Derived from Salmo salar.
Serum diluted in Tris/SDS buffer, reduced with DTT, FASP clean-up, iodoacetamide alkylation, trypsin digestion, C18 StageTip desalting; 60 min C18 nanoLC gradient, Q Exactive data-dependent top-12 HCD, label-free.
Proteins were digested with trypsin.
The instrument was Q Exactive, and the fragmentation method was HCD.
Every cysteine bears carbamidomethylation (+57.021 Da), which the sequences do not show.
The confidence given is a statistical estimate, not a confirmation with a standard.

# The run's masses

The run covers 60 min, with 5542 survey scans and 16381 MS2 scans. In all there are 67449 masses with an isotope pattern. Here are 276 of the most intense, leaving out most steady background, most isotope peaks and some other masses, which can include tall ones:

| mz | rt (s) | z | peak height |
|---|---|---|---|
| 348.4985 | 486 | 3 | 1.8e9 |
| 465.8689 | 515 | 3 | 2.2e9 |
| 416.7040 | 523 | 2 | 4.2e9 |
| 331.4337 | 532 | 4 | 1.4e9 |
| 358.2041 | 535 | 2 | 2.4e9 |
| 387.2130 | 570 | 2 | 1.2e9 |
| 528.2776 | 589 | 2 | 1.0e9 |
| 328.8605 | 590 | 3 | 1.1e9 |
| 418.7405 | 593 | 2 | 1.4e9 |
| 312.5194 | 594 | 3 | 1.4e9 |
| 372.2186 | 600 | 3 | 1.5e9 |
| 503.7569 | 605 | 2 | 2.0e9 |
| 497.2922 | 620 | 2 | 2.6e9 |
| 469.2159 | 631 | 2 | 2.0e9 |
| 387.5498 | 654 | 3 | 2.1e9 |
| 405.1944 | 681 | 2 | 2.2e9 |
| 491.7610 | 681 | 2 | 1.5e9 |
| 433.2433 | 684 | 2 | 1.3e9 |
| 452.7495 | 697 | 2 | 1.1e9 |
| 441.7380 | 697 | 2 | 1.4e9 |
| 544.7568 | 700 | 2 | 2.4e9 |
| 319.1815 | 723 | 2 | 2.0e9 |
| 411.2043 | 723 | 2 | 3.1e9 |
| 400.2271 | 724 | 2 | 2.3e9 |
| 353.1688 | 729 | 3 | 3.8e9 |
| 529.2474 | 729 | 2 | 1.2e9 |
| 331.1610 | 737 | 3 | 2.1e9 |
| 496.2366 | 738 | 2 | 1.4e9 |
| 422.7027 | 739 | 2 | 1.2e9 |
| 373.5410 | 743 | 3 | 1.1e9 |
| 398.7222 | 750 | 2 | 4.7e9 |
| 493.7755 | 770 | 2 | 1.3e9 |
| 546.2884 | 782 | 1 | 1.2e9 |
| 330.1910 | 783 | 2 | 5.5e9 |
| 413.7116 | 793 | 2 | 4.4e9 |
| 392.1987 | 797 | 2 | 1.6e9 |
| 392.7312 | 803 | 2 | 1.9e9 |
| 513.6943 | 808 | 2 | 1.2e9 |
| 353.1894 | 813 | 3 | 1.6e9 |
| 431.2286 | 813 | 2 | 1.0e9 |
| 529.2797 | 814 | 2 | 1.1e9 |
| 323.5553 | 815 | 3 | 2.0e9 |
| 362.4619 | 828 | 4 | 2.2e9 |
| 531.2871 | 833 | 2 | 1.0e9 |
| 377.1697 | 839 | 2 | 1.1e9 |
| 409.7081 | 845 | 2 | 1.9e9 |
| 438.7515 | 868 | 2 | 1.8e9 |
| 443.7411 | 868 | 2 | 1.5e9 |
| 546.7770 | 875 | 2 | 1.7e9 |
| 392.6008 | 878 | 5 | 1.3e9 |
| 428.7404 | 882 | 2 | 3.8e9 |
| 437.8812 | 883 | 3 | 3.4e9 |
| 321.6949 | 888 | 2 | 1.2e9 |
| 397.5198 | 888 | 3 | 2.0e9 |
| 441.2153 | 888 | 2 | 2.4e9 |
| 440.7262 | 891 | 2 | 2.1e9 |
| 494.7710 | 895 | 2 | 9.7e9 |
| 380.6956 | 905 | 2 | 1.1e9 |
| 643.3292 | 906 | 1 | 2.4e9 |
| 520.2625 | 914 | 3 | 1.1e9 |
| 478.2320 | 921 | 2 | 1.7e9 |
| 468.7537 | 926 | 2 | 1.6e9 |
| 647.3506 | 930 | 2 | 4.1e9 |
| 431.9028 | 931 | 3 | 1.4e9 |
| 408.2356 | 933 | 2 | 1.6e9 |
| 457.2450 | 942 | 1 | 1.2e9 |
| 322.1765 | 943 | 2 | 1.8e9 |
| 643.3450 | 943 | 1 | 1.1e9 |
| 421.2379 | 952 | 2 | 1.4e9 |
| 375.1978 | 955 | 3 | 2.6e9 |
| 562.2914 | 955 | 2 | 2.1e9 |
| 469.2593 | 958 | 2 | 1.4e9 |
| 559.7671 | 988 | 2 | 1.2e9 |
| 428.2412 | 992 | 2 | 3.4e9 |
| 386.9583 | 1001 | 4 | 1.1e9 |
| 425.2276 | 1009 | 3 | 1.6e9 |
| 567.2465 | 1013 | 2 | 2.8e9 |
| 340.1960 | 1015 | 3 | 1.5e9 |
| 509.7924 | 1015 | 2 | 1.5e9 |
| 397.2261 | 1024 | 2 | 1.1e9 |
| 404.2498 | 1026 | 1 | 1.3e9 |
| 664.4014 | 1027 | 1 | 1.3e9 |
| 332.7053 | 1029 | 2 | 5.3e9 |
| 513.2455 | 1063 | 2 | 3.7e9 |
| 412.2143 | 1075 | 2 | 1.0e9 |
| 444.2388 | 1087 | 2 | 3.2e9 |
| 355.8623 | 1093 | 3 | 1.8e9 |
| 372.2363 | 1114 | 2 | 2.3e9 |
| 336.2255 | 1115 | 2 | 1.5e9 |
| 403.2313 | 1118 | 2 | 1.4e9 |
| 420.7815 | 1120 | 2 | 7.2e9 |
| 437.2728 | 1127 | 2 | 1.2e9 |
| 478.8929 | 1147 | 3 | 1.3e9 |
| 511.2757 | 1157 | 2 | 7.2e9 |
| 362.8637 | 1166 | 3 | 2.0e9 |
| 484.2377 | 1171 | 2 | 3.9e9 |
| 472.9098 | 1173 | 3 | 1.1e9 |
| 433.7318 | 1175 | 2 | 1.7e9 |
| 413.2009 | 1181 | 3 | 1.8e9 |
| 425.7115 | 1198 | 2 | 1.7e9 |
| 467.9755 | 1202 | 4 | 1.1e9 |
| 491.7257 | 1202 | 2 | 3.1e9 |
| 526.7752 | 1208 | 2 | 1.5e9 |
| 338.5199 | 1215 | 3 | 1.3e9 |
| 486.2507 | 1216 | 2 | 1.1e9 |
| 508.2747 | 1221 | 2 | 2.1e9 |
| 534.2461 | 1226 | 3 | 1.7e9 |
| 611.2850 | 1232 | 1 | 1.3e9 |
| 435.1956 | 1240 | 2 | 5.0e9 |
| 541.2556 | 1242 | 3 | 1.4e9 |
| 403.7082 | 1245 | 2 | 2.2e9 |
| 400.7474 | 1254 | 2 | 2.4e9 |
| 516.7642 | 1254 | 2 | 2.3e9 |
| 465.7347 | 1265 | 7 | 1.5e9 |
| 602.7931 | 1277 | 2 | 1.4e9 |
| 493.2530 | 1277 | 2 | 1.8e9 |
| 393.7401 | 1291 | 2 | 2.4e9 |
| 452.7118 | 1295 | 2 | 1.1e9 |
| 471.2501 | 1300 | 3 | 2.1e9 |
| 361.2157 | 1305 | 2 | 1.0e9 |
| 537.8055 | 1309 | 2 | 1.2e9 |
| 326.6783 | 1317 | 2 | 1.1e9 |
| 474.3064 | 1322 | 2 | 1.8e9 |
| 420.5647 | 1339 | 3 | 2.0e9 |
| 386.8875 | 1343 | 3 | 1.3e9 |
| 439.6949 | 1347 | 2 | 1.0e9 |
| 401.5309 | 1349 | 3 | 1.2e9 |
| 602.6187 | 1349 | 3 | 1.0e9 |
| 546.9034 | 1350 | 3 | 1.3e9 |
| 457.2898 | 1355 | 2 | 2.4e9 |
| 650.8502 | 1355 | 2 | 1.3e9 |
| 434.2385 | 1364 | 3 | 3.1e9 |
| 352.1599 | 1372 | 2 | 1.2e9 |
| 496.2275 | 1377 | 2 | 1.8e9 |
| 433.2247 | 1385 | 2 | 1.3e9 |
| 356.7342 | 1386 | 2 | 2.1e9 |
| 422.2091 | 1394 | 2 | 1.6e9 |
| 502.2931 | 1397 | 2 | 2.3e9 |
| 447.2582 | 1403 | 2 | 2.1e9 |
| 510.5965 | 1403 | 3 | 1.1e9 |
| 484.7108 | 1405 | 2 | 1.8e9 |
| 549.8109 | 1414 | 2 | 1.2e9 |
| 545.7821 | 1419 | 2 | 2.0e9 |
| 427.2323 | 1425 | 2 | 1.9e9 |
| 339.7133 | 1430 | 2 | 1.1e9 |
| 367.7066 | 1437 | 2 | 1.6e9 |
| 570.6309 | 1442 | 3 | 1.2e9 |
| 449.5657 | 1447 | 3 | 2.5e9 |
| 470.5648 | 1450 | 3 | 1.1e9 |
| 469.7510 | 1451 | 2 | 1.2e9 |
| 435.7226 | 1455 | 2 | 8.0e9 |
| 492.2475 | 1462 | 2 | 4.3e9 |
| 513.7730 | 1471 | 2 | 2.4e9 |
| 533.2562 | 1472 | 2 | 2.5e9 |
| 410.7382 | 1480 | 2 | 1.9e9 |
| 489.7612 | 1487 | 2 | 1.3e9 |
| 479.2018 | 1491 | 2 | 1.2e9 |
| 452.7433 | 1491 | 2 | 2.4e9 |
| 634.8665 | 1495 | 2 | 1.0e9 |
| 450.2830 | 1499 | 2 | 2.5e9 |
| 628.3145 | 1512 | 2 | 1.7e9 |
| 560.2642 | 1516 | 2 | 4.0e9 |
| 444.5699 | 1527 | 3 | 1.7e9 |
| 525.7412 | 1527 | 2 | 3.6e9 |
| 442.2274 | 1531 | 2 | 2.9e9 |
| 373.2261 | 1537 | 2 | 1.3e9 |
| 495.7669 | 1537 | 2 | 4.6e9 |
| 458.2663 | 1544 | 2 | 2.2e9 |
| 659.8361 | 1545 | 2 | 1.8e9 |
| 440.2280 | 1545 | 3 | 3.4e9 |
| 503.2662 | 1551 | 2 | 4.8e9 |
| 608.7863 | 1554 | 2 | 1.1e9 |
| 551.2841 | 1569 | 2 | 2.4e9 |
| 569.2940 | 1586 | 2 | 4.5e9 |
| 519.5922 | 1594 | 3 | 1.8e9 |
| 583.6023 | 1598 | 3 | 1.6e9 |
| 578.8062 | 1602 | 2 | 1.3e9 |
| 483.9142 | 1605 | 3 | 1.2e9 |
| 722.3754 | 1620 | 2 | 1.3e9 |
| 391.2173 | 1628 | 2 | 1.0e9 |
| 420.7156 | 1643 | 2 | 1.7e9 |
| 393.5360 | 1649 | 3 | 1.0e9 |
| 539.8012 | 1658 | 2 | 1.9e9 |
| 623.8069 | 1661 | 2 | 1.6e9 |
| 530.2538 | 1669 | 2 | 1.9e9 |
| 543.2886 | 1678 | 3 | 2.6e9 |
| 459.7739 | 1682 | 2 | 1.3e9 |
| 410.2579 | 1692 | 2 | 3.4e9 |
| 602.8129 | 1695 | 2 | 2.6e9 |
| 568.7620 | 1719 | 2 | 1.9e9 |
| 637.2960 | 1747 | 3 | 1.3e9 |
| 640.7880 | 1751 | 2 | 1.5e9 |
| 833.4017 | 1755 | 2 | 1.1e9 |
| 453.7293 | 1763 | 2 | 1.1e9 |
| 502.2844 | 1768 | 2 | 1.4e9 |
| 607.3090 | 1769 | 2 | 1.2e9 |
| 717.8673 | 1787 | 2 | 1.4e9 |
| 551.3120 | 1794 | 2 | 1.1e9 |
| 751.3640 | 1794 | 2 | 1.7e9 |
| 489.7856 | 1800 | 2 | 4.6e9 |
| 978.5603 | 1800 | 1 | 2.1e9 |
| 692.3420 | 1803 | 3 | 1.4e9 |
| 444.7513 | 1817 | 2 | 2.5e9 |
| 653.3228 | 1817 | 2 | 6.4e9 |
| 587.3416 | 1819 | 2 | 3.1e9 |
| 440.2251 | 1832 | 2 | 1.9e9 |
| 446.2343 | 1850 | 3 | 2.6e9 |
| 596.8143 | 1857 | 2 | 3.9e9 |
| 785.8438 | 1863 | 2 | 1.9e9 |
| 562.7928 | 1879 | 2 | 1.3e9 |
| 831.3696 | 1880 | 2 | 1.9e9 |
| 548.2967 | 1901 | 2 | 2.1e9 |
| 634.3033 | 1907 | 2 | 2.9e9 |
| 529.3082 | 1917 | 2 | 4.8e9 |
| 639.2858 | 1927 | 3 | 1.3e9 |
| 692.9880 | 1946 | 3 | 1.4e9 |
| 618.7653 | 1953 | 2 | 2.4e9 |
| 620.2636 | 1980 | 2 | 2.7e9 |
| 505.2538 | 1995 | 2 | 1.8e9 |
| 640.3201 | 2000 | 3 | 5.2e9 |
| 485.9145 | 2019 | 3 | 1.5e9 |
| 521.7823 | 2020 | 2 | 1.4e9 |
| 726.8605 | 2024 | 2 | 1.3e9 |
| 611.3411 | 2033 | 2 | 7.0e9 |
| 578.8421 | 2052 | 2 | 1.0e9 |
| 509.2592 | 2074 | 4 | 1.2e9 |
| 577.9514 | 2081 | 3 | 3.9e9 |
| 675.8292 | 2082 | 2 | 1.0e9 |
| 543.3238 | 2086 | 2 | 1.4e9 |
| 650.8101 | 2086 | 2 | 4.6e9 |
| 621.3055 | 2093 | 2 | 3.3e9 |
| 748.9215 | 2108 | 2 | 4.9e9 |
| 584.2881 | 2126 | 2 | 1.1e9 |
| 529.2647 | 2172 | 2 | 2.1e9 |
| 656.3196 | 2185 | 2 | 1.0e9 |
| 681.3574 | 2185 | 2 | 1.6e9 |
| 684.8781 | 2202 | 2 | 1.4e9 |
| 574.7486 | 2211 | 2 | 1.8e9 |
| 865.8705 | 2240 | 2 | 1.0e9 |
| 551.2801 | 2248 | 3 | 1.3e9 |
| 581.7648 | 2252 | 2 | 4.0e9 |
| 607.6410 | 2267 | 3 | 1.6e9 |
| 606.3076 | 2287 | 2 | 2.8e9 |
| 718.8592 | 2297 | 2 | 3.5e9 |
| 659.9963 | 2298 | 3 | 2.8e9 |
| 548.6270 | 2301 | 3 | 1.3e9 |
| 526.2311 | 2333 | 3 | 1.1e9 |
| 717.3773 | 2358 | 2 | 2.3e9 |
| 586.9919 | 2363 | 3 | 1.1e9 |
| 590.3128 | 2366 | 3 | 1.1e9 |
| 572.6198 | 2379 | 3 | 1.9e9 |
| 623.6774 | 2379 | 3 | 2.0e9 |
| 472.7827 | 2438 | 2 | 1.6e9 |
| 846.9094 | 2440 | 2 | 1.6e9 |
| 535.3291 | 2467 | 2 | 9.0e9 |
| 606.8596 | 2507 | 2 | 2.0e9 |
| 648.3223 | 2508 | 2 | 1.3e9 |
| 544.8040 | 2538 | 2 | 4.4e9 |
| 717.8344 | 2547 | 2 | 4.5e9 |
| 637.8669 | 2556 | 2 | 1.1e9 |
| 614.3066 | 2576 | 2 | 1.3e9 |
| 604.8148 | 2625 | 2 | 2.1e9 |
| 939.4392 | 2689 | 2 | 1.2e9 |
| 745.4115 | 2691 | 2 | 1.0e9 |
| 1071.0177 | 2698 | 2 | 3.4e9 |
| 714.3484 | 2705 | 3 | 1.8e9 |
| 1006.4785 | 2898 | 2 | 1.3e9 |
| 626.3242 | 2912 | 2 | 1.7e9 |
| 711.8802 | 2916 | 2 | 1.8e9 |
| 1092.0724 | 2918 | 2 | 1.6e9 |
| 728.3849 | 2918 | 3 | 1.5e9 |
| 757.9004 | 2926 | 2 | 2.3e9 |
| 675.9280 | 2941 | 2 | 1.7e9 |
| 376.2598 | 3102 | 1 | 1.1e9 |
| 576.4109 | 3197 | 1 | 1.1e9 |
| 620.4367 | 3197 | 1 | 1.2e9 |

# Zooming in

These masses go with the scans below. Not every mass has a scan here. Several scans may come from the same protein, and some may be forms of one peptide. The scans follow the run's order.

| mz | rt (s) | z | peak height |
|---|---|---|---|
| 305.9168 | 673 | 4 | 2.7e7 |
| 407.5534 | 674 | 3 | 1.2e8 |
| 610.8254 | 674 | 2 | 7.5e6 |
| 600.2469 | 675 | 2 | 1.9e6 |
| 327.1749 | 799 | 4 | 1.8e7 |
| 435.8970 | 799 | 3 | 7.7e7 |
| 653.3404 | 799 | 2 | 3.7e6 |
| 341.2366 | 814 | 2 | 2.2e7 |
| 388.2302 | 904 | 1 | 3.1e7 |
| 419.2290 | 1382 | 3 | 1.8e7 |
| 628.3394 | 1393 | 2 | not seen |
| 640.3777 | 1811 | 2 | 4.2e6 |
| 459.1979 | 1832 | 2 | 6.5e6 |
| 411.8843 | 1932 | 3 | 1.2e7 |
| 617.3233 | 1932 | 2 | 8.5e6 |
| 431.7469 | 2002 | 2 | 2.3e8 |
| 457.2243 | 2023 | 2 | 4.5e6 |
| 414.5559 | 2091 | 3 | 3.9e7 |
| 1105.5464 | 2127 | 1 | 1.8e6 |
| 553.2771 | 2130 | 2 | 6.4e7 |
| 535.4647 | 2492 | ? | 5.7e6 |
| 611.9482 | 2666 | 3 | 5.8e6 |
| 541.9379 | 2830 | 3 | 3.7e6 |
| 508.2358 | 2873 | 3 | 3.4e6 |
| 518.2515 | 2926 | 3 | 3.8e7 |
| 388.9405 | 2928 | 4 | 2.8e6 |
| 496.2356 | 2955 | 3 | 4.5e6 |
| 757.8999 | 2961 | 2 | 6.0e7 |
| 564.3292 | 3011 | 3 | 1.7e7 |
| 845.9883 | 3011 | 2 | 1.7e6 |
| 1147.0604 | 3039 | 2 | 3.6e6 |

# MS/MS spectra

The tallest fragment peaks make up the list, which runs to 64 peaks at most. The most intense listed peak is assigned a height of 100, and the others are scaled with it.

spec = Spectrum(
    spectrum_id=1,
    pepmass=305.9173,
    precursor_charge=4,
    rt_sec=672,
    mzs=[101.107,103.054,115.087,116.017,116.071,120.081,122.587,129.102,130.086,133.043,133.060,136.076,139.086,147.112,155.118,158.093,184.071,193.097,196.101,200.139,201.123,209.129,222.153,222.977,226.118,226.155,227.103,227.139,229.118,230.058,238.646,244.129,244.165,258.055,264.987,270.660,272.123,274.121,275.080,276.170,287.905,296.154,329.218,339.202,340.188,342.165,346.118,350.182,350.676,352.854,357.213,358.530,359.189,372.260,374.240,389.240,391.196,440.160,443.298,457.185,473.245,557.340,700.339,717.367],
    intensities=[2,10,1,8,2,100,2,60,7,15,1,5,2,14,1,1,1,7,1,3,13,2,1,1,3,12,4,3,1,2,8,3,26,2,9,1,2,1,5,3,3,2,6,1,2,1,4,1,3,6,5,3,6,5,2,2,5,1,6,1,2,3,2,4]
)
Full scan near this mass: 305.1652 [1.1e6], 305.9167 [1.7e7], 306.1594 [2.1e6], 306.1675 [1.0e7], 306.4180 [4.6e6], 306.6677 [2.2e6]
First choice: FKDICNAKPK
Estimated confidence: 99%
Also possible: none found
What each peak is: 147.112 (y1); 244.165 (y2); 122.587 (y2^2); 372.260 (y3); 443.298 (y4); 222.153 (y4^2); 557.340 (y5); 717.367 (y6); 359.189 (y6^2); 473.245 (y8^2); 358.530 (y9^3); 276.170 (b2); 391.196 (b3); 196.101 (b3^2); 129.102 (y1-18); 130.086 (y1-17); 226.155 (y2-18); 227.139 (y2-17); 270.660 (y5-17^2); 700.339 (y6-17); 350.676 (y6-17^2); 244.129 (b4-17^2); 200.139 (int(AK)); 201.123 (int(DI-28)); 229.118 (int(DI)); 274.121 (int(IC)); 275.080 (int(CN)); 346.118 (int(CNA)); 357.213 (int(KDI)); 101.107 (immonium K); 120.081 (immonium F); 133.043 (immonium C(cam))

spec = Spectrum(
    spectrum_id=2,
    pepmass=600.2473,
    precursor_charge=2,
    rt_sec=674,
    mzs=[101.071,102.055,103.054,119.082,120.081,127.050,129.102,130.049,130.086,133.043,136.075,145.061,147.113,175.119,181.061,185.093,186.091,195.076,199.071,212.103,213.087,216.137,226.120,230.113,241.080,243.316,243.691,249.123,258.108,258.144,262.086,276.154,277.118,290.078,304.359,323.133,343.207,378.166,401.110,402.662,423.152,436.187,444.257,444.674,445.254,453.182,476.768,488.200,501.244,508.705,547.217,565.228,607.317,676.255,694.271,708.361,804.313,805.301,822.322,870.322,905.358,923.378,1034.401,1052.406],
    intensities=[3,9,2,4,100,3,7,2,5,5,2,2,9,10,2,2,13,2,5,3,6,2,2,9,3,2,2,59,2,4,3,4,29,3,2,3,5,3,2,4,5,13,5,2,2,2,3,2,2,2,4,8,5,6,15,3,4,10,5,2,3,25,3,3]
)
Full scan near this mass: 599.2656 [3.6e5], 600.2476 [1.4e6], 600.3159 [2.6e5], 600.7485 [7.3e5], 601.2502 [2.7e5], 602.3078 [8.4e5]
First choice: FETQEECEK
Estimated confidence: 99%
Also possible: none found
What each peak is: 147.113 (y1); 276.154 (y2); 436.187 (y3); 565.228 (y4); 694.271 (y5); 822.322 (y6); 923.378 (y7); 1052.406 (y8); 277.118 (b2); 378.166 (b3); 129.102 (y1-18); 130.086 (y1-17); 258.144 (y2-18); 547.217 (y4-18); 676.255 (y5-18); 804.313 (y6-18); 805.301 (y6-17); 402.662 (y6-18^2); 905.358 (y7-18); 453.182 (y7-18^2); 1034.401 (y8-18); 249.123 (a2); 212.103 (int(TQ-18)); 230.113 (int(TQ)); 258.108 (int(QE)); 262.086 (int(EC-28)); 290.078 (int(EC)); 488.200 (int(ETQE)); 101.071 (immonium Q); 102.055 (immonium E); 120.081 (immonium F); 133.043 (immonium C(cam))

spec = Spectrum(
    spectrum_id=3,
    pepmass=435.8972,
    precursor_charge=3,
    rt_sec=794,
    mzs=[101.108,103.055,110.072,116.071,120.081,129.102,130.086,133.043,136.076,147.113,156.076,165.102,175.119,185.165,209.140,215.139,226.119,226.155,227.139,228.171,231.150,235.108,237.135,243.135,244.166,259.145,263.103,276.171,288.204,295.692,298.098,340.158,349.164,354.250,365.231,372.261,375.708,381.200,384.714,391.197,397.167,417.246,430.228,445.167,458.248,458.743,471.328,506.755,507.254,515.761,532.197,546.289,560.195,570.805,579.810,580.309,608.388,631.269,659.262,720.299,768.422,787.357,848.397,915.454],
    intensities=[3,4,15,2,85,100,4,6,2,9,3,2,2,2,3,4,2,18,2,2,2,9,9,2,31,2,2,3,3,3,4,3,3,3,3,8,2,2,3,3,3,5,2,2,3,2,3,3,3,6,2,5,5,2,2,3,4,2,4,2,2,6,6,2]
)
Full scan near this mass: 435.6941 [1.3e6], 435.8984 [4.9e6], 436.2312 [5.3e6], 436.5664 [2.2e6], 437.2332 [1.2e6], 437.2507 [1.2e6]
First choice: FKDFCHVKPK
Estimated confidence: 99%
Also possible: none found
What each peak is: 147.113 (y1); 244.166 (y2); 372.261 (y3); 471.328 (y4); 608.388 (y5); 768.422 (y6); 384.714 (y6^2); 458.248 (y7^2); 515.761 (y8^2); 579.810 (y9^2); 276.171 (b2); 391.197 (b3); 129.102 (y1-18); 130.086 (y1-17); 226.155 (y2-18); 227.139 (y2-17); 354.250 (y3-18); 506.755 (y8-18^2); 570.805 (y9-18^2); 259.145 (b2-17); 209.140 (int(HV-28)); 228.171 (int(VK)); 235.108 (int(DF-28)); 237.135 (int(HV)); 263.103 (int(DF)); 298.098 (int(CH)); 365.231 (int(HVK)); 397.167 (int(CHV)); 445.167 (int(FCH)); 560.195 (int(DFCH)); 101.108 (immonium K); 110.072 (immonium H); 120.081 (immonium F); 133.043 (immonium C(cam)); 507.254 (y8-18^2 iso1); 580.309 (y9^2 iso1)

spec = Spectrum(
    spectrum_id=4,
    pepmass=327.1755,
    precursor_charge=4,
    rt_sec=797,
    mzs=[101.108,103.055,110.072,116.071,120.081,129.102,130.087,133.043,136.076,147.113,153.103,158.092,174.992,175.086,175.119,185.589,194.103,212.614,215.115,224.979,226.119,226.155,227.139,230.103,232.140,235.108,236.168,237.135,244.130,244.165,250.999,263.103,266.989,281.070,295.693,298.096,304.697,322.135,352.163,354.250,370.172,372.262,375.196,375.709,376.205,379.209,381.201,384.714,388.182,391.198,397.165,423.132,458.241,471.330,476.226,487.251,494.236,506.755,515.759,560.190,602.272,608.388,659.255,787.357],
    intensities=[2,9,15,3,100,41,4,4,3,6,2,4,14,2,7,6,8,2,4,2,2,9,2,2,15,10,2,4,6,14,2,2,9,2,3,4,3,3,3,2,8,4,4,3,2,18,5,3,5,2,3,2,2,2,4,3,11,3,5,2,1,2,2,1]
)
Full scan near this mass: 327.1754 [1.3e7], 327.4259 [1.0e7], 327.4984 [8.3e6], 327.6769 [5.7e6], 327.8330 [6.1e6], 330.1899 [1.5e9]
The same neutral mass as scan 3, at another charge and at about the same time. The peaks in common include scan 3's b3, y1, y2, y3, y4, y5, y6^2 and y8^2.
First choice: FKDFCHVKPK
Estimated confidence: 99%
Also possible: none found
What each peak is: 147.113 (y1); 244.165 (y2); 372.262 (y3); 471.330 (y4); 236.168 (y4^2); 608.388 (y5); 304.697 (y5^2); 384.714 (y6^2); 515.759 (y8^2); 391.198 (b3); 129.102 (y1-18); 130.087 (y1-17); 226.155 (y2-18); 227.139 (y2-17); 354.250 (y3-18); 506.755 (y8-18^2); 397.165 (int(CHV)); 423.132 (int(DFC)); 560.190 (int(DFCH)); 101.108 (immonium K); 110.072 (immonium H); 120.081 (immonium F); 133.043 (immonium C(cam))

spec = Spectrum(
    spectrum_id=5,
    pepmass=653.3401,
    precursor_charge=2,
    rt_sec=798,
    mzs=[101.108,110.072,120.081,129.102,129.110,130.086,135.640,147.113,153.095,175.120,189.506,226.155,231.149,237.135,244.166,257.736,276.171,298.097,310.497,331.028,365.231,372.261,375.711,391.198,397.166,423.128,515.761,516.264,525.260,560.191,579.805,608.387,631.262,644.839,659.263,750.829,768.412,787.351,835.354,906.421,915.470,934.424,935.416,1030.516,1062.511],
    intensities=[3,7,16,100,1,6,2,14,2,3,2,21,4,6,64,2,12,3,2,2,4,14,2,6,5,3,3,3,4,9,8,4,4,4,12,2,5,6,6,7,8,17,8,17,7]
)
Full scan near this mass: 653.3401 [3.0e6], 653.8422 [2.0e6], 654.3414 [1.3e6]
Same neutral mass as scan 3, at another charge and at about the same time. The peaks in common include that scan's b3, y1, y2, y3, y5, y6, y8^2 and y9^2.
First choice: FKDFCHVKPK
Estimated confidence: 99%
Also possible: none found
What each peak is: 147.113 (y1); 244.166 (y2); 372.261 (y3); 608.387 (y5); 768.412 (y6); 1030.516 (y8); 515.761 (y8^2); 579.805 (y9^2); 276.171 (b2); 391.198 (b3); 835.354 (b6); 934.424 (b7); 1062.511 (b8); 129.102 (y1-18); 130.086 (y1-17); 226.155 (y2-18); 644.839 (precursor-17^2); 237.135 (int(HV)); 298.097 (int(CH)); 365.231 (int(HVK)); 397.166 (int(CHV)); 525.260 (int(CHVK)); 560.191 (int(DFCH)); 101.108 (immonium K); 110.072 (immonium H); 120.081 (immonium F); 516.264 (y8^2 iso1)

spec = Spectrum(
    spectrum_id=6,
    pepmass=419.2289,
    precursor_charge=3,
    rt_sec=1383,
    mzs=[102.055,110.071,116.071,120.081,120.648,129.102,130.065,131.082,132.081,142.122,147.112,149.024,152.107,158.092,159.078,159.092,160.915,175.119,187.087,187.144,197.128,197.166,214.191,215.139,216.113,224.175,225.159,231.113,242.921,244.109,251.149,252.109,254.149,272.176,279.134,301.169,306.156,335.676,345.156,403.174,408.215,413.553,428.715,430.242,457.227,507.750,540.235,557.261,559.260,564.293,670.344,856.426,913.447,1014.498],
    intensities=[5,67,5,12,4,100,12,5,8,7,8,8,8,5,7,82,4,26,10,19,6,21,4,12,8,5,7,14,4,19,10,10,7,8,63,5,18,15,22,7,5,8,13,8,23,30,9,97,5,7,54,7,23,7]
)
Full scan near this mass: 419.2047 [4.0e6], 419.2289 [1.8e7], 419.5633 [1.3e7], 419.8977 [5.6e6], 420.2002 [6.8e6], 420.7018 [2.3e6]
First choice: KLTGWLHNMR
Estimated confidence: 99%
Also possible: none found
What each peak is: 175.119 (y1); 306.156 (y2); 557.261 (y4); 279.134 (y4^2); 670.344 (y5); 335.676 (y5^2); 856.426 (y6); 428.715 (y6^2); 913.447 (y7); 457.227 (y7^2); 1014.498 (y8); 507.750 (y8^2); 564.293 (y9^2); 158.092 (y1-17); 403.174 (y3-17); 540.235 (y4-17); 224.175 (b2-18); 225.159 (b2-17); 214.191 (a2); 413.553 (precursor-17^3); 131.082 (int(TG-28)); 159.078 (int(TG)); 187.144 (int(LT-28)); 197.128 (int(LT-18)); 215.139 (int(LT)); 216.113 (int(GW-28)); 244.109 (int(GW)); 251.149 (int(LH)); 252.109 (int(HN)); 345.156 (int(TGW)); 110.071 (immonium H); 159.092 (immonium W)

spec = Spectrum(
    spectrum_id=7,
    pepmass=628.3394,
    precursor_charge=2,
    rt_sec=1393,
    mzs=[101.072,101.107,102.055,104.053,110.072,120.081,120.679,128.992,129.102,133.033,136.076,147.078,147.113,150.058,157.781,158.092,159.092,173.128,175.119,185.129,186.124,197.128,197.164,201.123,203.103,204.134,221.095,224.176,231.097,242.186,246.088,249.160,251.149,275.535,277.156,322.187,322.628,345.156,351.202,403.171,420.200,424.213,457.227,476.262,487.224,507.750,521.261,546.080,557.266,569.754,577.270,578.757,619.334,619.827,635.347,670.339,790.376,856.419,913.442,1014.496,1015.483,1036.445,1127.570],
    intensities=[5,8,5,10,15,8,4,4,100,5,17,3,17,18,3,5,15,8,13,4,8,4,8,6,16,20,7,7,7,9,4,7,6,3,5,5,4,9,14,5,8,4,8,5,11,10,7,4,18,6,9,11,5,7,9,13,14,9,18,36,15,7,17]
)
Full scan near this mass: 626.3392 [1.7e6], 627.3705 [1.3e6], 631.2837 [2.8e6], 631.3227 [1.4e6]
Same neutral mass as scan 6, in a different charge state and at about the same time. The peaks in common include that scan's y1, y4, y5, y6, y7, y7^2, y8 and y8^2.
First choice: KLTGWLHNMR
Estimated confidence: 99%
Also possible: none found
What each peak is: 175.119 (y1); 420.200 (y3); 557.266 (y4); 670.339 (y5); 856.419 (y6); 913.442 (y7); 457.227 (y7^2); 1014.496 (y8); 507.750 (y8^2); 1127.570 (y9); 242.186 (b2); 158.092 (y1-17); 403.171 (y3-17); 224.176 (b2-18); 101.107 (a1); 619.334 (precursor-18^2); 619.827 (precursor-17^2); 345.156 (int(TGW)); 104.053 (immonium M); 110.072 (immonium H); 159.092 (immonium W)

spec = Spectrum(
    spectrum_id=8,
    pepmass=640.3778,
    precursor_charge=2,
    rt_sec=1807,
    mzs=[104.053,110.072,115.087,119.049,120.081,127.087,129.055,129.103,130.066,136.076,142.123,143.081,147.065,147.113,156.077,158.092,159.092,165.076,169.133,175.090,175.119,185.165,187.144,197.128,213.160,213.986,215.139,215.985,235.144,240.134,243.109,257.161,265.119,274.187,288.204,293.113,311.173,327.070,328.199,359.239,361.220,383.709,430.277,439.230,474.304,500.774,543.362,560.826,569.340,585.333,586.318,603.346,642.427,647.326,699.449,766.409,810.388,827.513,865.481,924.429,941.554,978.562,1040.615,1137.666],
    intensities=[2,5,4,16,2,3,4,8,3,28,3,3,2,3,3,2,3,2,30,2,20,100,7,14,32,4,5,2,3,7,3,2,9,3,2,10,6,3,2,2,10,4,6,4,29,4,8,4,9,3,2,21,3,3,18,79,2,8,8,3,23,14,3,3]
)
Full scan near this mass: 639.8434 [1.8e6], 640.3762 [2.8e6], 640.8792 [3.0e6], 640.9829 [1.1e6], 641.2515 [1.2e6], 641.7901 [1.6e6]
First choice: AAPVNQGVIAAIR
Estimated confidence: 99%
Also possible: none found
What each peak is: 175.119 (y1); 288.204 (y2); 359.239 (y3); 430.277 (y4); 543.362 (y5); 642.427 (y6); 699.449 (y7); 827.513 (y8); 941.554 (y9); 1040.615 (y10); 1137.666 (y11); 569.340 (y11^2); 143.081 (b2); 240.134 (b3); 158.092 (y1-17); 560.826 (y11-17^2); 115.087 (a2)

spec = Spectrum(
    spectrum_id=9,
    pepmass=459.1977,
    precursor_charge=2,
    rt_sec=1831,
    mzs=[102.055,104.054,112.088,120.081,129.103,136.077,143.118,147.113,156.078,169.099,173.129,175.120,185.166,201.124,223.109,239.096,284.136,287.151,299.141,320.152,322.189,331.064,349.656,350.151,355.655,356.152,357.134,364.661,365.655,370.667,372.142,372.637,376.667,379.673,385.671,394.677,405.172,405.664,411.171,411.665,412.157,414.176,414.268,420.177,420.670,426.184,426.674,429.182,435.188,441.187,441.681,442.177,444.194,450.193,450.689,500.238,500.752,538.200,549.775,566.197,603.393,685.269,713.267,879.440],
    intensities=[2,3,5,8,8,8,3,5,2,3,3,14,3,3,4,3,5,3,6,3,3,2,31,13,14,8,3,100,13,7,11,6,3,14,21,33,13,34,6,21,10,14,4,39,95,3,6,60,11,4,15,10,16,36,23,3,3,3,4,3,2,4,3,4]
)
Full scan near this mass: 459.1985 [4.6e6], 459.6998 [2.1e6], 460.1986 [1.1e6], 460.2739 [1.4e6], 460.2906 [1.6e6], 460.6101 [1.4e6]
First choice: not identified

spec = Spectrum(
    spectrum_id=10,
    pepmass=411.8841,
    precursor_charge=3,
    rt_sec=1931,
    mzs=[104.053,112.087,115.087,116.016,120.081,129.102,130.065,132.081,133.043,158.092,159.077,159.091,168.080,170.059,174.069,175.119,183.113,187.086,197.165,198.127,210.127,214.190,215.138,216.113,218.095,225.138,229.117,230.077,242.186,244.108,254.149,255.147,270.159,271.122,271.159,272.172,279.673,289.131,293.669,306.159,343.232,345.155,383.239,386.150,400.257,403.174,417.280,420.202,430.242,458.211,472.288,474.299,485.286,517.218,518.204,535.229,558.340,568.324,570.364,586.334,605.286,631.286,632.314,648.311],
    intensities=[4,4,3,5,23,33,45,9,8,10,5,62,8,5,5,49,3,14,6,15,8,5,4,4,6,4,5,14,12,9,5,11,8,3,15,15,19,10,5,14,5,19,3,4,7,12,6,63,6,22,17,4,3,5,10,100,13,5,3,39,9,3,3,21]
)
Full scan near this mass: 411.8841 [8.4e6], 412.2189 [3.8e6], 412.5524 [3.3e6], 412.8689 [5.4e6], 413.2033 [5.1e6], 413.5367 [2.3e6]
First choice: KLTGWLDNMR
Estimated confidence: 99%
Also possible: none found
What each peak is: 175.119 (y1); 306.159 (y2); 420.202 (y3); 535.229 (y4); 648.311 (y5); 242.186 (b2); 343.232 (b3); 400.257 (b4); 586.334 (b5); 293.669 (b5^2); 158.092 (y1-17); 289.131 (y2-17); 403.174 (y3-17); 517.218 (y4-18); 518.204 (y4-17); 631.286 (y5-17); 568.324 (b5-18); 214.190 (a2); 558.340 (a5); 159.077 (int(TG)); 215.138 (int(LT)); 216.113 (int(GW-28)); 229.117 (int(LD)); 230.077 (int(DN)); 244.108 (int(GW)); 345.155 (int(TGW)); 104.053 (immonium M); 112.087 (immonium R-17); 159.091 (immonium W)
Another precursor seems to contribute: RWDFCSIPR/3 at m/z 412.87, with 272.172 (y2); 458.211 (b3); 472.288 (y4); 605.286 (b4); 632.314 (y5)

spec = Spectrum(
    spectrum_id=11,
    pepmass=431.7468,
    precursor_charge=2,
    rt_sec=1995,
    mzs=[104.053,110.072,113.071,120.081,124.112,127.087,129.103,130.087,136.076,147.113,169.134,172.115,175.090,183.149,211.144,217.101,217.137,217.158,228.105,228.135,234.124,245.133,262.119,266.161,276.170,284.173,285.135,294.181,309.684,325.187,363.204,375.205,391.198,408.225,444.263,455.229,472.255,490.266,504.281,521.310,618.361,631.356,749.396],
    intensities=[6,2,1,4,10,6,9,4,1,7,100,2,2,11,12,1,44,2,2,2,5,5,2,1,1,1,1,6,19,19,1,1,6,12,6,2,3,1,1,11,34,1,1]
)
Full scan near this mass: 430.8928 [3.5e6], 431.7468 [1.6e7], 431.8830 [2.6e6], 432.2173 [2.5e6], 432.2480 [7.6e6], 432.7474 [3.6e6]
First choice: LMPLNFK
Estimated confidence: 99%
Also possible: none found
What each peak is: 147.113 (y1); 294.181 (y2); 408.225 (y3); 521.310 (y4); 618.361 (y5); 309.684 (y5^2); 749.396 (y6); 375.205 (y6^2); 245.133 (b2); 129.103 (y1-18); 130.087 (y1-17); 276.170 (y2-18); 391.198 (y3-17); 504.281 (y4-17); 217.137 (a2); 183.149 (int(PL-28)); 211.144 (int(PL)); 228.135 (int(LN)); 234.124 (int(NF-28)); 262.119 (int(NF)); 325.187 (int(PLN)); 472.255 (int(PLNF)); 104.053 (immonium M); 120.081 (immonium F)

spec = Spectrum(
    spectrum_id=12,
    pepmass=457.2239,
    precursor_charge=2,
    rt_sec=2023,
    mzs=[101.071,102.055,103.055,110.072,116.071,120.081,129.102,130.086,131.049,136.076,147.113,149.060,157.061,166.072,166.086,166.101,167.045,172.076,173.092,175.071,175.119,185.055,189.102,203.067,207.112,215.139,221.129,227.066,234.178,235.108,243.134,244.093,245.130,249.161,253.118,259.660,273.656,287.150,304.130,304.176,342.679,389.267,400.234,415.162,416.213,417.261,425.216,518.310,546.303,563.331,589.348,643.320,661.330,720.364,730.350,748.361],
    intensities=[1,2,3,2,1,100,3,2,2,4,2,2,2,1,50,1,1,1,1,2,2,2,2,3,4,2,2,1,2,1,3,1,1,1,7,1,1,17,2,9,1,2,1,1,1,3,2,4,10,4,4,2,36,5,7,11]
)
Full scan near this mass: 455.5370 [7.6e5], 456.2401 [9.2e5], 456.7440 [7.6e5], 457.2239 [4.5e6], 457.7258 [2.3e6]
First choice: FRIEDSF
Estimated confidence: 95%
Also possible: none found
What each peak is: 166.086 (y1); 253.118 (y2); 304.176 (b2); 417.261 (b3); 546.303 (b4); 273.656 (b4^2); 661.330 (b5); 748.361 (b6); 235.108 (y2-18); 287.150 (b2-17); 400.234 (b3-17); 643.320 (b5-18); 730.350 (b6-18); 389.267 (a3); 518.310 (a4); 720.364 (a6); 175.071 (int(DS-28)); 185.055 (int(DS-18)); 203.067 (int(DS)); 215.139 (int(IE-28)); 243.134 (int(IE)); 102.055 (immonium E); 120.081 (immonium F)

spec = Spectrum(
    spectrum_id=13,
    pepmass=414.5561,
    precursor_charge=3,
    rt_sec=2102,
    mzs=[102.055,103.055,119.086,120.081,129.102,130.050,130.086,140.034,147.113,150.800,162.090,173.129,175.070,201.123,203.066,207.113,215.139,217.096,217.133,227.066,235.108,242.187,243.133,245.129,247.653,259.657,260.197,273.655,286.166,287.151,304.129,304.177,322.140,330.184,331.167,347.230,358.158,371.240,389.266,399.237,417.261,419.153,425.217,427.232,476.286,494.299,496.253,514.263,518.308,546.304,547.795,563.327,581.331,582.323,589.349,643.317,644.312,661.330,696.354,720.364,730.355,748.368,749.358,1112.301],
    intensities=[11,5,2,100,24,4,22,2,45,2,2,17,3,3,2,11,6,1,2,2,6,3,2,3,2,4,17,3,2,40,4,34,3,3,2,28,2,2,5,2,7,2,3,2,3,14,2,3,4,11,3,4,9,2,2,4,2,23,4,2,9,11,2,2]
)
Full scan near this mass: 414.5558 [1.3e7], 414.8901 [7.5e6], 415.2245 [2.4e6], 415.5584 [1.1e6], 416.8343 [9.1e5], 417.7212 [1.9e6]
Relative to scan 12, the neutral mass is about 328.21 Da heavier. The peaks in common include scan 12's b2, b3, b4, b4^2, b5 and b6. Shifted by that mass: scan 12's y1 to 494.299 (y4 here), y2 to 581.331 (y5 here).
First choice: FRIEDSFSLK
Estimated confidence: 99%
Also possible: none found
What each peak is: 147.113 (y1); 260.197 (y2); 347.230 (y3); 494.299 (y4); 247.653 (y4^2); 581.331 (y5); 696.354 (y6); 547.795 (y9^2); 304.177 (b2); 417.261 (b3); 546.304 (b4); 273.655 (b4^2); 661.330 (b5); 331.167 (b5^2); 748.368 (b6); 129.102 (y1-18); 130.086 (y1-17); 242.187 (y2-18); 476.286 (y4-18); 286.166 (b2-18); 287.151 (b2-17); 643.317 (b5-18); 730.355 (b6-18); 389.266 (a3); 518.308 (a4); 720.364 (a6); 173.129 (int(SL-28)); 175.070 (int(DS-28)); 201.123 (int(SL)); 203.066 (int(DS)); 207.113 (int(SF-28)); 215.139 (int(IE-28)); 217.096 (int(SF-18)); 235.108 (int(SF)); 243.133 (int(IE)); 304.129 (int(SFS-18)); 322.140 (int(SFS)); 358.158 (int(IED)); 399.237 (int(RIE)); 514.263 (int(RIED)); 102.055 (immonium E); 120.081 (immonium F)

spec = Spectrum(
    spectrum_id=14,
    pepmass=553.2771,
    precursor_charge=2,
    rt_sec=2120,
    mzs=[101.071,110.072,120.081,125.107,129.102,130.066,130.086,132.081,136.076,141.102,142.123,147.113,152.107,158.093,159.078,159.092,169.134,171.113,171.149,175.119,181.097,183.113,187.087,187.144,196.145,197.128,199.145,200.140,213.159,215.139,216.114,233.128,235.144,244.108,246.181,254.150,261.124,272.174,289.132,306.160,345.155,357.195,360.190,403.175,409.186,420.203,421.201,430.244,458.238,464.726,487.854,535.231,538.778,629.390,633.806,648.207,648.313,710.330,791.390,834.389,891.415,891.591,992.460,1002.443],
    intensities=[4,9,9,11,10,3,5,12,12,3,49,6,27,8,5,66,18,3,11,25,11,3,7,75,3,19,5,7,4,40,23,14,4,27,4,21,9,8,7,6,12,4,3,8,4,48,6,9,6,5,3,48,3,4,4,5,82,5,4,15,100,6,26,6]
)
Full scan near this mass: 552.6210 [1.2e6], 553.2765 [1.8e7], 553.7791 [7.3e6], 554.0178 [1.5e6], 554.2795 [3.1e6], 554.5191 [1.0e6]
Relative to scan 10, this peptide measures about 128.09 Da lighter. Recurring here: that scan's y1, y2, y3, y4 and y5. Moved by the same mass: that scan's b3 to 215.139 (b2 here), b5 to 458.238 (b4 here).
First choice: LTGWLDNMR
Estimated confidence: 99%
Also possible: none found
What each peak is: 175.119 (y1); 306.160 (y2); 420.203 (y3); 535.231 (y4); 648.313 (y5); 834.389 (y6); 891.415 (y7); 992.460 (y8); 215.139 (b2); 458.238 (b4); 158.093 (y1-17); 289.132 (y2-17); 403.175 (y3-17); 409.186 (y6-17^2); 197.128 (b2-18); 254.150 (b3-18); 187.144 (a2); 430.244 (a4); 159.078 (int(TG)); 216.114 (int(GW-28)); 244.108 (int(GW)); 345.155 (int(TGW)); 159.092 (immonium W)

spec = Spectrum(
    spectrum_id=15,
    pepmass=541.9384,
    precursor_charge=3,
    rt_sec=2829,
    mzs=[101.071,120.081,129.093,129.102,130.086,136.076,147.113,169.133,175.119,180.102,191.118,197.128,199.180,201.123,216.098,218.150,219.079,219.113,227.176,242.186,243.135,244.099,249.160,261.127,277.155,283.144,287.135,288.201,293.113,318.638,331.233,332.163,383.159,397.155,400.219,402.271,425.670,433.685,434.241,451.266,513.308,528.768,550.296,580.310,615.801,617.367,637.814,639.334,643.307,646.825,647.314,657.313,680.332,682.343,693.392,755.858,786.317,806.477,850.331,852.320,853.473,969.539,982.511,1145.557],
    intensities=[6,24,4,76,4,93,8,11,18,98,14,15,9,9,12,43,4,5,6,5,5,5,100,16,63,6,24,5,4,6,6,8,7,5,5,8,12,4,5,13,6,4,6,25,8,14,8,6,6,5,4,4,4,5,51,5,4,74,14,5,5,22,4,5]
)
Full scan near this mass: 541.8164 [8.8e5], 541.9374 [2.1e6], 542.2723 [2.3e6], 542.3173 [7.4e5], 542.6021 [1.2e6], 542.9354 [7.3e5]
First choice: LM[+15.9949]AFYETISQAIKA and a sodium ion in place of a proton (+21.982 Da), position not fixed by the fragments
Estimated confidence: 90%
Also possible: none found
What each peak is: 218.150 (y2); 331.233 (y3); 402.271 (y4); 617.367 (y6); 982.511 (y9); 646.825 (y11^2); 682.343 (y12^2); 755.858 (y13^2); 261.127 (b2); 332.163 (b3); 201.123 (y2-17); 513.308 (y5-17); 637.814 (y11-18^2); 197.128 (b2-64); 287.135 (int(SQA)); 400.219 (int(ISQA)); 101.071 (immonium Q); 120.081 (immonium F); 136.076 (immonium Y)

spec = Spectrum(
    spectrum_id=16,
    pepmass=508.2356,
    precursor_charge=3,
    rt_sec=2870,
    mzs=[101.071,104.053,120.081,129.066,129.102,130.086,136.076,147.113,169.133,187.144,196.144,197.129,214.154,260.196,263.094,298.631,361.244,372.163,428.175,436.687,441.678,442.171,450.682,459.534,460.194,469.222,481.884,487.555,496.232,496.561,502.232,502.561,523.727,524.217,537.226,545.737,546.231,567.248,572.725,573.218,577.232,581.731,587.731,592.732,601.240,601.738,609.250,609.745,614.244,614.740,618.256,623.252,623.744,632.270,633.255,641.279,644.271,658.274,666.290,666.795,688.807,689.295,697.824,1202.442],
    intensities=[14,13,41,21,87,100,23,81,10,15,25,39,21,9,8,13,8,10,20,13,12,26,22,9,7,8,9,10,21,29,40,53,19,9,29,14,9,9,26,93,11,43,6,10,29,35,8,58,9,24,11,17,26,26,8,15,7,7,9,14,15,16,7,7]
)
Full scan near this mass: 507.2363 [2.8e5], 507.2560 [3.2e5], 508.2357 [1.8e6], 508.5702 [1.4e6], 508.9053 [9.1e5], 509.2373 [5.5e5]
First choice: QIMNVFEFDTIK and a calcium ion in place of two protons (+37.947 Da), position not fixed by the fragments
Estimated confidence: 40%
Also possible: none found
What each peak is: 147.113 (y1); 260.196 (y2); 361.244 (y3); 641.279 (y10^2); 697.824 (y11^2); 129.102 (y1-18); 130.086 (y1-17); 460.194 (y7-18^2); 567.248 (y9-17^2); 632.270 (y10-18^2); 469.222 (b4-18); 101.071 (a1); 214.154 (a2); 502.232 (precursor-18^3); 502.561 (precursor-17^3); 104.053 (immonium M); 120.081 (immonium F)

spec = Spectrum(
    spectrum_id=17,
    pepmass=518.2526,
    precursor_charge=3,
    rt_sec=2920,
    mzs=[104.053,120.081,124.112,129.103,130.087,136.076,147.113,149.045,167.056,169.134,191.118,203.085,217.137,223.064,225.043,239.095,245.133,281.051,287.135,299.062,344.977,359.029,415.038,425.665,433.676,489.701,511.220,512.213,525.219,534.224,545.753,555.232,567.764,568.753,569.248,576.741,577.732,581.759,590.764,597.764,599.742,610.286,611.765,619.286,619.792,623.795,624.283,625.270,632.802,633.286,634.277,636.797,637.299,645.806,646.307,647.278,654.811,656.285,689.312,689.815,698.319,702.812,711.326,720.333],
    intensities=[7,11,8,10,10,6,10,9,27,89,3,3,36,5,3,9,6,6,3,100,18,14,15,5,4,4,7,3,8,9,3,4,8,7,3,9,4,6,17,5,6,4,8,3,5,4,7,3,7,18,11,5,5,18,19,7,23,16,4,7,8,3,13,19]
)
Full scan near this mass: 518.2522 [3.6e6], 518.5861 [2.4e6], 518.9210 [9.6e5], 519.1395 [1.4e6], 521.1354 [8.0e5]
First choice: no reliable match

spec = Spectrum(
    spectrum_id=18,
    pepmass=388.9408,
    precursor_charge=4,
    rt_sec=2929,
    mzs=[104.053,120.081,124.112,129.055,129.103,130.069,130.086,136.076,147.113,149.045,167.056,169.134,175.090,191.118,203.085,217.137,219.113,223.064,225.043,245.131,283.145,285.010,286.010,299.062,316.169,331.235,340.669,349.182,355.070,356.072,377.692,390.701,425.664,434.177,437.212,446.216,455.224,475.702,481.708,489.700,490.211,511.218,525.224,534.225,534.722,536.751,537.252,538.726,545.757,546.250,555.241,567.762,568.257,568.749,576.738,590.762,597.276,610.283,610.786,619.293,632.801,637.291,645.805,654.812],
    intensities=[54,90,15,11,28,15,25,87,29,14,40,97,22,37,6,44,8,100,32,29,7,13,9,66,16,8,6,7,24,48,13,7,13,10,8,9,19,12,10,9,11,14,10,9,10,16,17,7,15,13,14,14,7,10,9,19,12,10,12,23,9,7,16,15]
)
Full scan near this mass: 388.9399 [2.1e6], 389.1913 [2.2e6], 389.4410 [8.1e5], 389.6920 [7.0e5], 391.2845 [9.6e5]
First choice: LMAFYETISQAIK + a calcium ion in place of two protons (+37.947 Da) (site open)
Estimated confidence: 35%
Also possible: none found
What each peak is: 147.113 (y1); 331.235 (y3); 545.757 (y9^2); 619.293 (y10^2); 654.812 (y11^2); 245.131 (b2); 316.169 (b3); 129.103 (y1-18); 130.086 (y1-17); 455.224 (y8-18^2); 536.751 (y9-18^2); 610.283 (y10-18^2); 645.805 (y11-18^2); 217.137 (a2); 104.053 (immonium M); 120.081 (immonium F); 136.076 (immonium Y); 537.252 (y9-18^2 iso1); 610.786 (y10-18^2 iso1)

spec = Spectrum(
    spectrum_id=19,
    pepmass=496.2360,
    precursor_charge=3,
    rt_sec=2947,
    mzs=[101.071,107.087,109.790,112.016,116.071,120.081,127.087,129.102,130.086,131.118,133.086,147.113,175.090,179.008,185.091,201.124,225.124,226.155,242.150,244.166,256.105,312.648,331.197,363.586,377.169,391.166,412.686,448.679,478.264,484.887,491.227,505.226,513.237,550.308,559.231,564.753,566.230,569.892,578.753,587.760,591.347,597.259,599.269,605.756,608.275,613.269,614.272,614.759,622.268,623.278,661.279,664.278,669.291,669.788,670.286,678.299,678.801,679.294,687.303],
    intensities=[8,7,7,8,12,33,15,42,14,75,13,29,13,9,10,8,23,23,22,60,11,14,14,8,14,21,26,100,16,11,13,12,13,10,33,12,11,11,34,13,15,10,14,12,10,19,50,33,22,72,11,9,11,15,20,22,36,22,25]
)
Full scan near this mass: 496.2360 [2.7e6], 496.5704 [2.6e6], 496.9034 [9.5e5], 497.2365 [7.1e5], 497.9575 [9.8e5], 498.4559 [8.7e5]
First choice: LQAMGLEDLFSPK with a calcium ion in place of two protons (+37.947 Da) (unlocalised)
Estimated confidence: 90%
Also possible: none found
What each peak is: 147.113 (y1); 244.166 (y2); 331.197 (y3); 478.264 (y4); 591.347 (y5); 587.760 (y10^2); 623.278 (y11^2); 687.303 (y12^2); 242.150 (b2); 129.102 (y1-18); 130.086 (y1-17); 226.155 (y2-18); 513.237 (y9-18^2); 578.753 (y10-18^2); 614.272 (y11-18^2); 614.759 (y11-17^2); 678.299 (y12-18^2); 678.801 (y12-17^2); 225.124 (b2-17); 185.091 (int(SP)); 101.071 (immonium Q); 120.081 (immonium F)

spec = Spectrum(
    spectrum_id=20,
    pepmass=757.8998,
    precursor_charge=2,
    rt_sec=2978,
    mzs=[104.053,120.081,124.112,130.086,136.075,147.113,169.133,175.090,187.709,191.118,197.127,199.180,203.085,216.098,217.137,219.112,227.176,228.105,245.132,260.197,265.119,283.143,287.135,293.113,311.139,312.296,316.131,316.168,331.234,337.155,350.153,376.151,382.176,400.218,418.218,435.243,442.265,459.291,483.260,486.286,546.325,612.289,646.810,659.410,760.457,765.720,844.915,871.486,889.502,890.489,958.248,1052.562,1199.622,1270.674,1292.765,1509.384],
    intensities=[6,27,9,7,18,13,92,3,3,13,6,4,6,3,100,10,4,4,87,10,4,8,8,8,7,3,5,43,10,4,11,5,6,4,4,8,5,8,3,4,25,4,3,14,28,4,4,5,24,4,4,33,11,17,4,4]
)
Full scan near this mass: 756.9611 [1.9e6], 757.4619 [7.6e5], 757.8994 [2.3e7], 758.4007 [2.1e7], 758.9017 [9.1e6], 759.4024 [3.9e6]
First choice: LMAFYETISQAIK
Estimated confidence: 99%
Also possible: none found
What each peak is: 147.113 (y1); 260.197 (y2); 331.234 (y3); 459.291 (y4); 546.325 (y5); 659.410 (y6); 760.457 (y7); 889.502 (y8); 1052.562 (y9); 1199.622 (y10); 1270.674 (y11); 245.132 (b2); 316.168 (b3); 130.086 (y1-17); 442.265 (y4-17); 871.486 (y8-18); 217.137 (a2); 175.090 (int(MA-28)); 191.118 (int(AF-28)); 203.085 (int(MA)); 216.098 (int(SQ)); 219.112 (int(AF)); 265.119 (int(YE-28)); 283.143 (int(FY-28)); 287.135 (int(SQA)); 293.113 (int(YE)); 311.139 (int(FY)); 350.153 (int(MAF)); 382.176 (int(AFY)); 400.218 (int(ISQA)); 104.053 (immonium M); 120.081 (immonium F); 136.075 (immonium Y)

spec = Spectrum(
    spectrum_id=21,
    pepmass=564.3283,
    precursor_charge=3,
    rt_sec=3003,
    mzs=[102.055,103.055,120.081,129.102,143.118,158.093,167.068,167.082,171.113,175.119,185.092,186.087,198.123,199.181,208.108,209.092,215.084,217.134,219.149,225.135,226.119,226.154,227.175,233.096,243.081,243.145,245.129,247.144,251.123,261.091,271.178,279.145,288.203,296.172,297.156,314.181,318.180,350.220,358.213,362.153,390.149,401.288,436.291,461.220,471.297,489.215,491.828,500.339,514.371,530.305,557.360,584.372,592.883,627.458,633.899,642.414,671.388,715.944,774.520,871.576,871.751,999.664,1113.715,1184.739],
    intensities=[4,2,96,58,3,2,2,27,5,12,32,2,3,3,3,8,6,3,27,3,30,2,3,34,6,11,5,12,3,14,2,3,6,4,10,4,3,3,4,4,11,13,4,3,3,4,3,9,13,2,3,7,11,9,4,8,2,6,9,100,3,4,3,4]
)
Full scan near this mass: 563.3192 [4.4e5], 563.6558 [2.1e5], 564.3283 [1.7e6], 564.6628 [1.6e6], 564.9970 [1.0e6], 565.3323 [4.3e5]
First choice: EMFVANKPFLLLIR
Estimated confidence: 99%
Also possible: none found
What each peak is: 175.119 (y1); 288.203 (y2); 401.288 (y3); 514.371 (y4); 627.458 (y5); 774.520 (y6); 871.576 (y7); 436.291 (y7^2); 999.664 (y8); 500.339 (y8^2); 1113.715 (y9); 557.360 (y9^2); 592.883 (y10^2); 642.414 (y11^2); 715.944 (y12^2); 261.091 (b2); 158.093 (y1-17); 271.178 (y2-17); 491.828 (y8-17^2); 584.372 (y10-17^2); 633.899 (y11-17^2); 243.081 (b2-18); 390.149 (b3-18); 489.215 (b4-18); 102.055 (a1); 233.096 (a2); 143.118 (int(VA-28)); 171.113 (int(VA)); 186.087 (int(AN)); 199.181 (int(LL-28)); 217.134 (int(PF-28)); 219.149 (int(FV-28)); 226.154 (int(KP)); 227.175 (int(LL)); 243.145 (int(NK)); 245.129 (int(PF)); 247.144 (int(FV)); 314.181 (int(ANK)); 318.180 (int(FVA)); 358.213 (int(PFL)); 471.297 (int(PFLL)); 120.081 (immonium F)

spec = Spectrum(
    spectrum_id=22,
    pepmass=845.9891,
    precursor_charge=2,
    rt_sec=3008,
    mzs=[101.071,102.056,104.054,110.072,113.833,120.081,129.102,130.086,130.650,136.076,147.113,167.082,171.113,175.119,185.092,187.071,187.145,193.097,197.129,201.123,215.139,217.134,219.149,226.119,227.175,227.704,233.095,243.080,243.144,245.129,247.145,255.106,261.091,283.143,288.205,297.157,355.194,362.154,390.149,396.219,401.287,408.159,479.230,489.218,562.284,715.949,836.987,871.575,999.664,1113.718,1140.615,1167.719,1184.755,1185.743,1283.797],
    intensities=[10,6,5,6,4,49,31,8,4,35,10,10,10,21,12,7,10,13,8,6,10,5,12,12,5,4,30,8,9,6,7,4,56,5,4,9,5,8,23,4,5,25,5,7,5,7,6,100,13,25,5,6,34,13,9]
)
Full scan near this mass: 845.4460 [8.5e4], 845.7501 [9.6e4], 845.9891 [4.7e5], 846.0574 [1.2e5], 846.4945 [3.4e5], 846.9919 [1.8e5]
Same neutral mass as scan 21, in a different charge state and at about the same time. Recurring here: scan 21's b2, y1, y2, y3, y7, y8, y9 and y12^2.
First choice: EMFVANKPFLLLIR
Estimated confidence: 99%
Also possible: none found
What each peak is: 175.119 (y1); 288.205 (y2); 401.287 (y3); 871.575 (y7); 999.664 (y8); 1113.718 (y9); 1184.755 (y10); 715.949 (y12^2); 261.091 (b2); 408.159 (b3); 1167.719 (y10-17); 243.080 (b2-18); 390.149 (b3-18); 489.218 (b4-18); 102.056 (a1); 233.095 (a2); 836.987 (precursor-18^2); 171.113 (int(VA)); 217.134 (int(PF-28)); 219.149 (int(FV-28)); 227.175 (int(LL)); 243.144 (int(NK)); 245.129 (int(PF)); 247.145 (int(FV)); 104.054 (immonium M); 120.081 (immonium F)

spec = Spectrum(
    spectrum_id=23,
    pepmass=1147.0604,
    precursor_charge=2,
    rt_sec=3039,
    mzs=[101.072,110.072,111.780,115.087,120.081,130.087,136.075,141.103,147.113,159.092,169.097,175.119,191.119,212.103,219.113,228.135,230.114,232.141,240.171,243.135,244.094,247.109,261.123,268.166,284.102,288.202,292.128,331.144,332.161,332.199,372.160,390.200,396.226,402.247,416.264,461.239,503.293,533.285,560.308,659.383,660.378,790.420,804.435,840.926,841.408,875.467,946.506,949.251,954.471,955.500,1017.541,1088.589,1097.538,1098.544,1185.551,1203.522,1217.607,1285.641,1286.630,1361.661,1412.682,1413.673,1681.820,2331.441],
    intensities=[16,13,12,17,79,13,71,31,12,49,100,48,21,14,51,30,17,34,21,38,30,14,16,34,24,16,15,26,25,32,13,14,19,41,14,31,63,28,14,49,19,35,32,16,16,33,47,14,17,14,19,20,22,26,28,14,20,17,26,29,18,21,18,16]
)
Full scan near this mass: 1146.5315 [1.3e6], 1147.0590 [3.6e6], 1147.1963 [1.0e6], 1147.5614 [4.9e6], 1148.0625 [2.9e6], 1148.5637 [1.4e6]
First choice: AFLEVNEEGSEAAAATAVMAVGR
Estimated confidence: 99%
Also possible: none found
What each peak is: 175.119 (y1); 232.141 (y2); 402.247 (y4); 533.285 (y5); 804.435 (y8); 875.467 (y9); 946.506 (y10); 1017.541 (y11); 1088.589 (y12); 1217.607 (y13); 1361.661 (y15); 219.113 (b2); 332.199 (b3); 461.239 (b4); 560.308 (b5); 1286.630 (y14-18); 191.119 (a2); 228.135 (int(AVG)); 390.200 (int(FLE)); 120.081 (immonium F)

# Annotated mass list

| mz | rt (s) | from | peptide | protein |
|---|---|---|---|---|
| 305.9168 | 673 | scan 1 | FKDICNAKPK | antithrombin |
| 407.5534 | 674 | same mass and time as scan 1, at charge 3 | FKDICNAKPK | antithrombin |
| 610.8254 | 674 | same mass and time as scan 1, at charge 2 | FKDICNAKPK | antithrombin |
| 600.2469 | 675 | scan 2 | FETQEECEK | Collagen alpha-3(VI) chain isoform X2 (A0ABM3DNF4) |
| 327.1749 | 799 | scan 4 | FKDFCHVKPK | a variant or close relative of antithrombin |
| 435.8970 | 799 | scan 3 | FKDFCHVKPK | a variant or close relative of antithrombin |
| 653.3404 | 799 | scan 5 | FKDFCHVKPK | a variant or close relative of antithrombin |
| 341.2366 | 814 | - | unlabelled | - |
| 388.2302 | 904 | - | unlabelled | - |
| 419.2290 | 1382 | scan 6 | KLTGWLHNMR | antithrombin |
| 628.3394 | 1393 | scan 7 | KLTGWLHNMR | antithrombin |
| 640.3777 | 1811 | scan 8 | AAPVNQGVIAAIR | Collagen alpha-3(VI) chain isoform X2 (A0ABM3DNF4) |
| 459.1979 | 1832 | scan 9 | unlabelled | - |
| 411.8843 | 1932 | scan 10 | KLTGWLDNMR | a variant or close relative of antithrombin |
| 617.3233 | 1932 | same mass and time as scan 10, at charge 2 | KLTGWLDNMR | a variant or close relative of antithrombin |
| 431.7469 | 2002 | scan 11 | LMPLNFK | antithrombin |
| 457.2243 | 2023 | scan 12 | FRIEDSF | antithrombin |
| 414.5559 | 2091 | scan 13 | FRIEDSFSLK | antithrombin |
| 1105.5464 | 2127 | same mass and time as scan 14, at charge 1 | LTGWLDNMR | a variant or close relative of antithrombin |
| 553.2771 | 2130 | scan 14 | LTGWLDNMR | a variant or close relative of antithrombin |
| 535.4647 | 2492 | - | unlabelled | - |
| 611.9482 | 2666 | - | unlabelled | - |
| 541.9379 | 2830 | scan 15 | LM[+15.9949]AFYETISQAIKA + a sodium ion in place of a proton (+21.982 Da) (site open) | APOA1 |
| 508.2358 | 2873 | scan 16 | QIMNVFEFDTIK, carrying a calcium ion in place of two protons (+37.947 Da) at an undetermined site (only a guess) | antithrombin, if the peptide is right |
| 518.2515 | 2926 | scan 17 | unlabelled | - |
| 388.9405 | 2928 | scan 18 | LMAFYETISQAIK, carrying a calcium ion in place of two protons (+37.947 Da) at an undetermined site (only a guess) | APOA1, if the peptide is right |
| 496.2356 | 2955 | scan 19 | LQAMGLEDLFSPK with a calcium ion in place of two protons (+37.947 Da); the site is not settled | antithrombin |
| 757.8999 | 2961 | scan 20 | LMAFYETISQAIK | APOA1 |
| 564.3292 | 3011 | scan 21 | EMFVANKPFLLLIR | antithrombin |
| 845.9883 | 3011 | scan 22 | EMFVANKPFLLLIR | antithrombin |
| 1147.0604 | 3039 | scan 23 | AFLEVNEEGSEAAAATAVMAVGR | antithrombin |

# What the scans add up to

- Scans 1, 3, 4, 5, 6, 7, 10, 11, 12, 13, 14, 19, 21, 22 and 23: 11 peptides of Antithrombin-III (antithrombin, Q9PTA8) or of its close relatives. Scan 16 may belong here too.
- Scans 2 and 8: 2 peptides of Collagen alpha-3(VI) chain isoform X2 (LOC106581666, A0ABM3DNF4). These scans cover residues 2934-2942 and 2947-2959 of its 2960 residues.
- Scans 15 and 20: 2 peptides of Apolipoprotein A-I (APOA1, B5XBH3). These scans cover residues 249-262 of its 262 residues. Scan 18 may belong here too.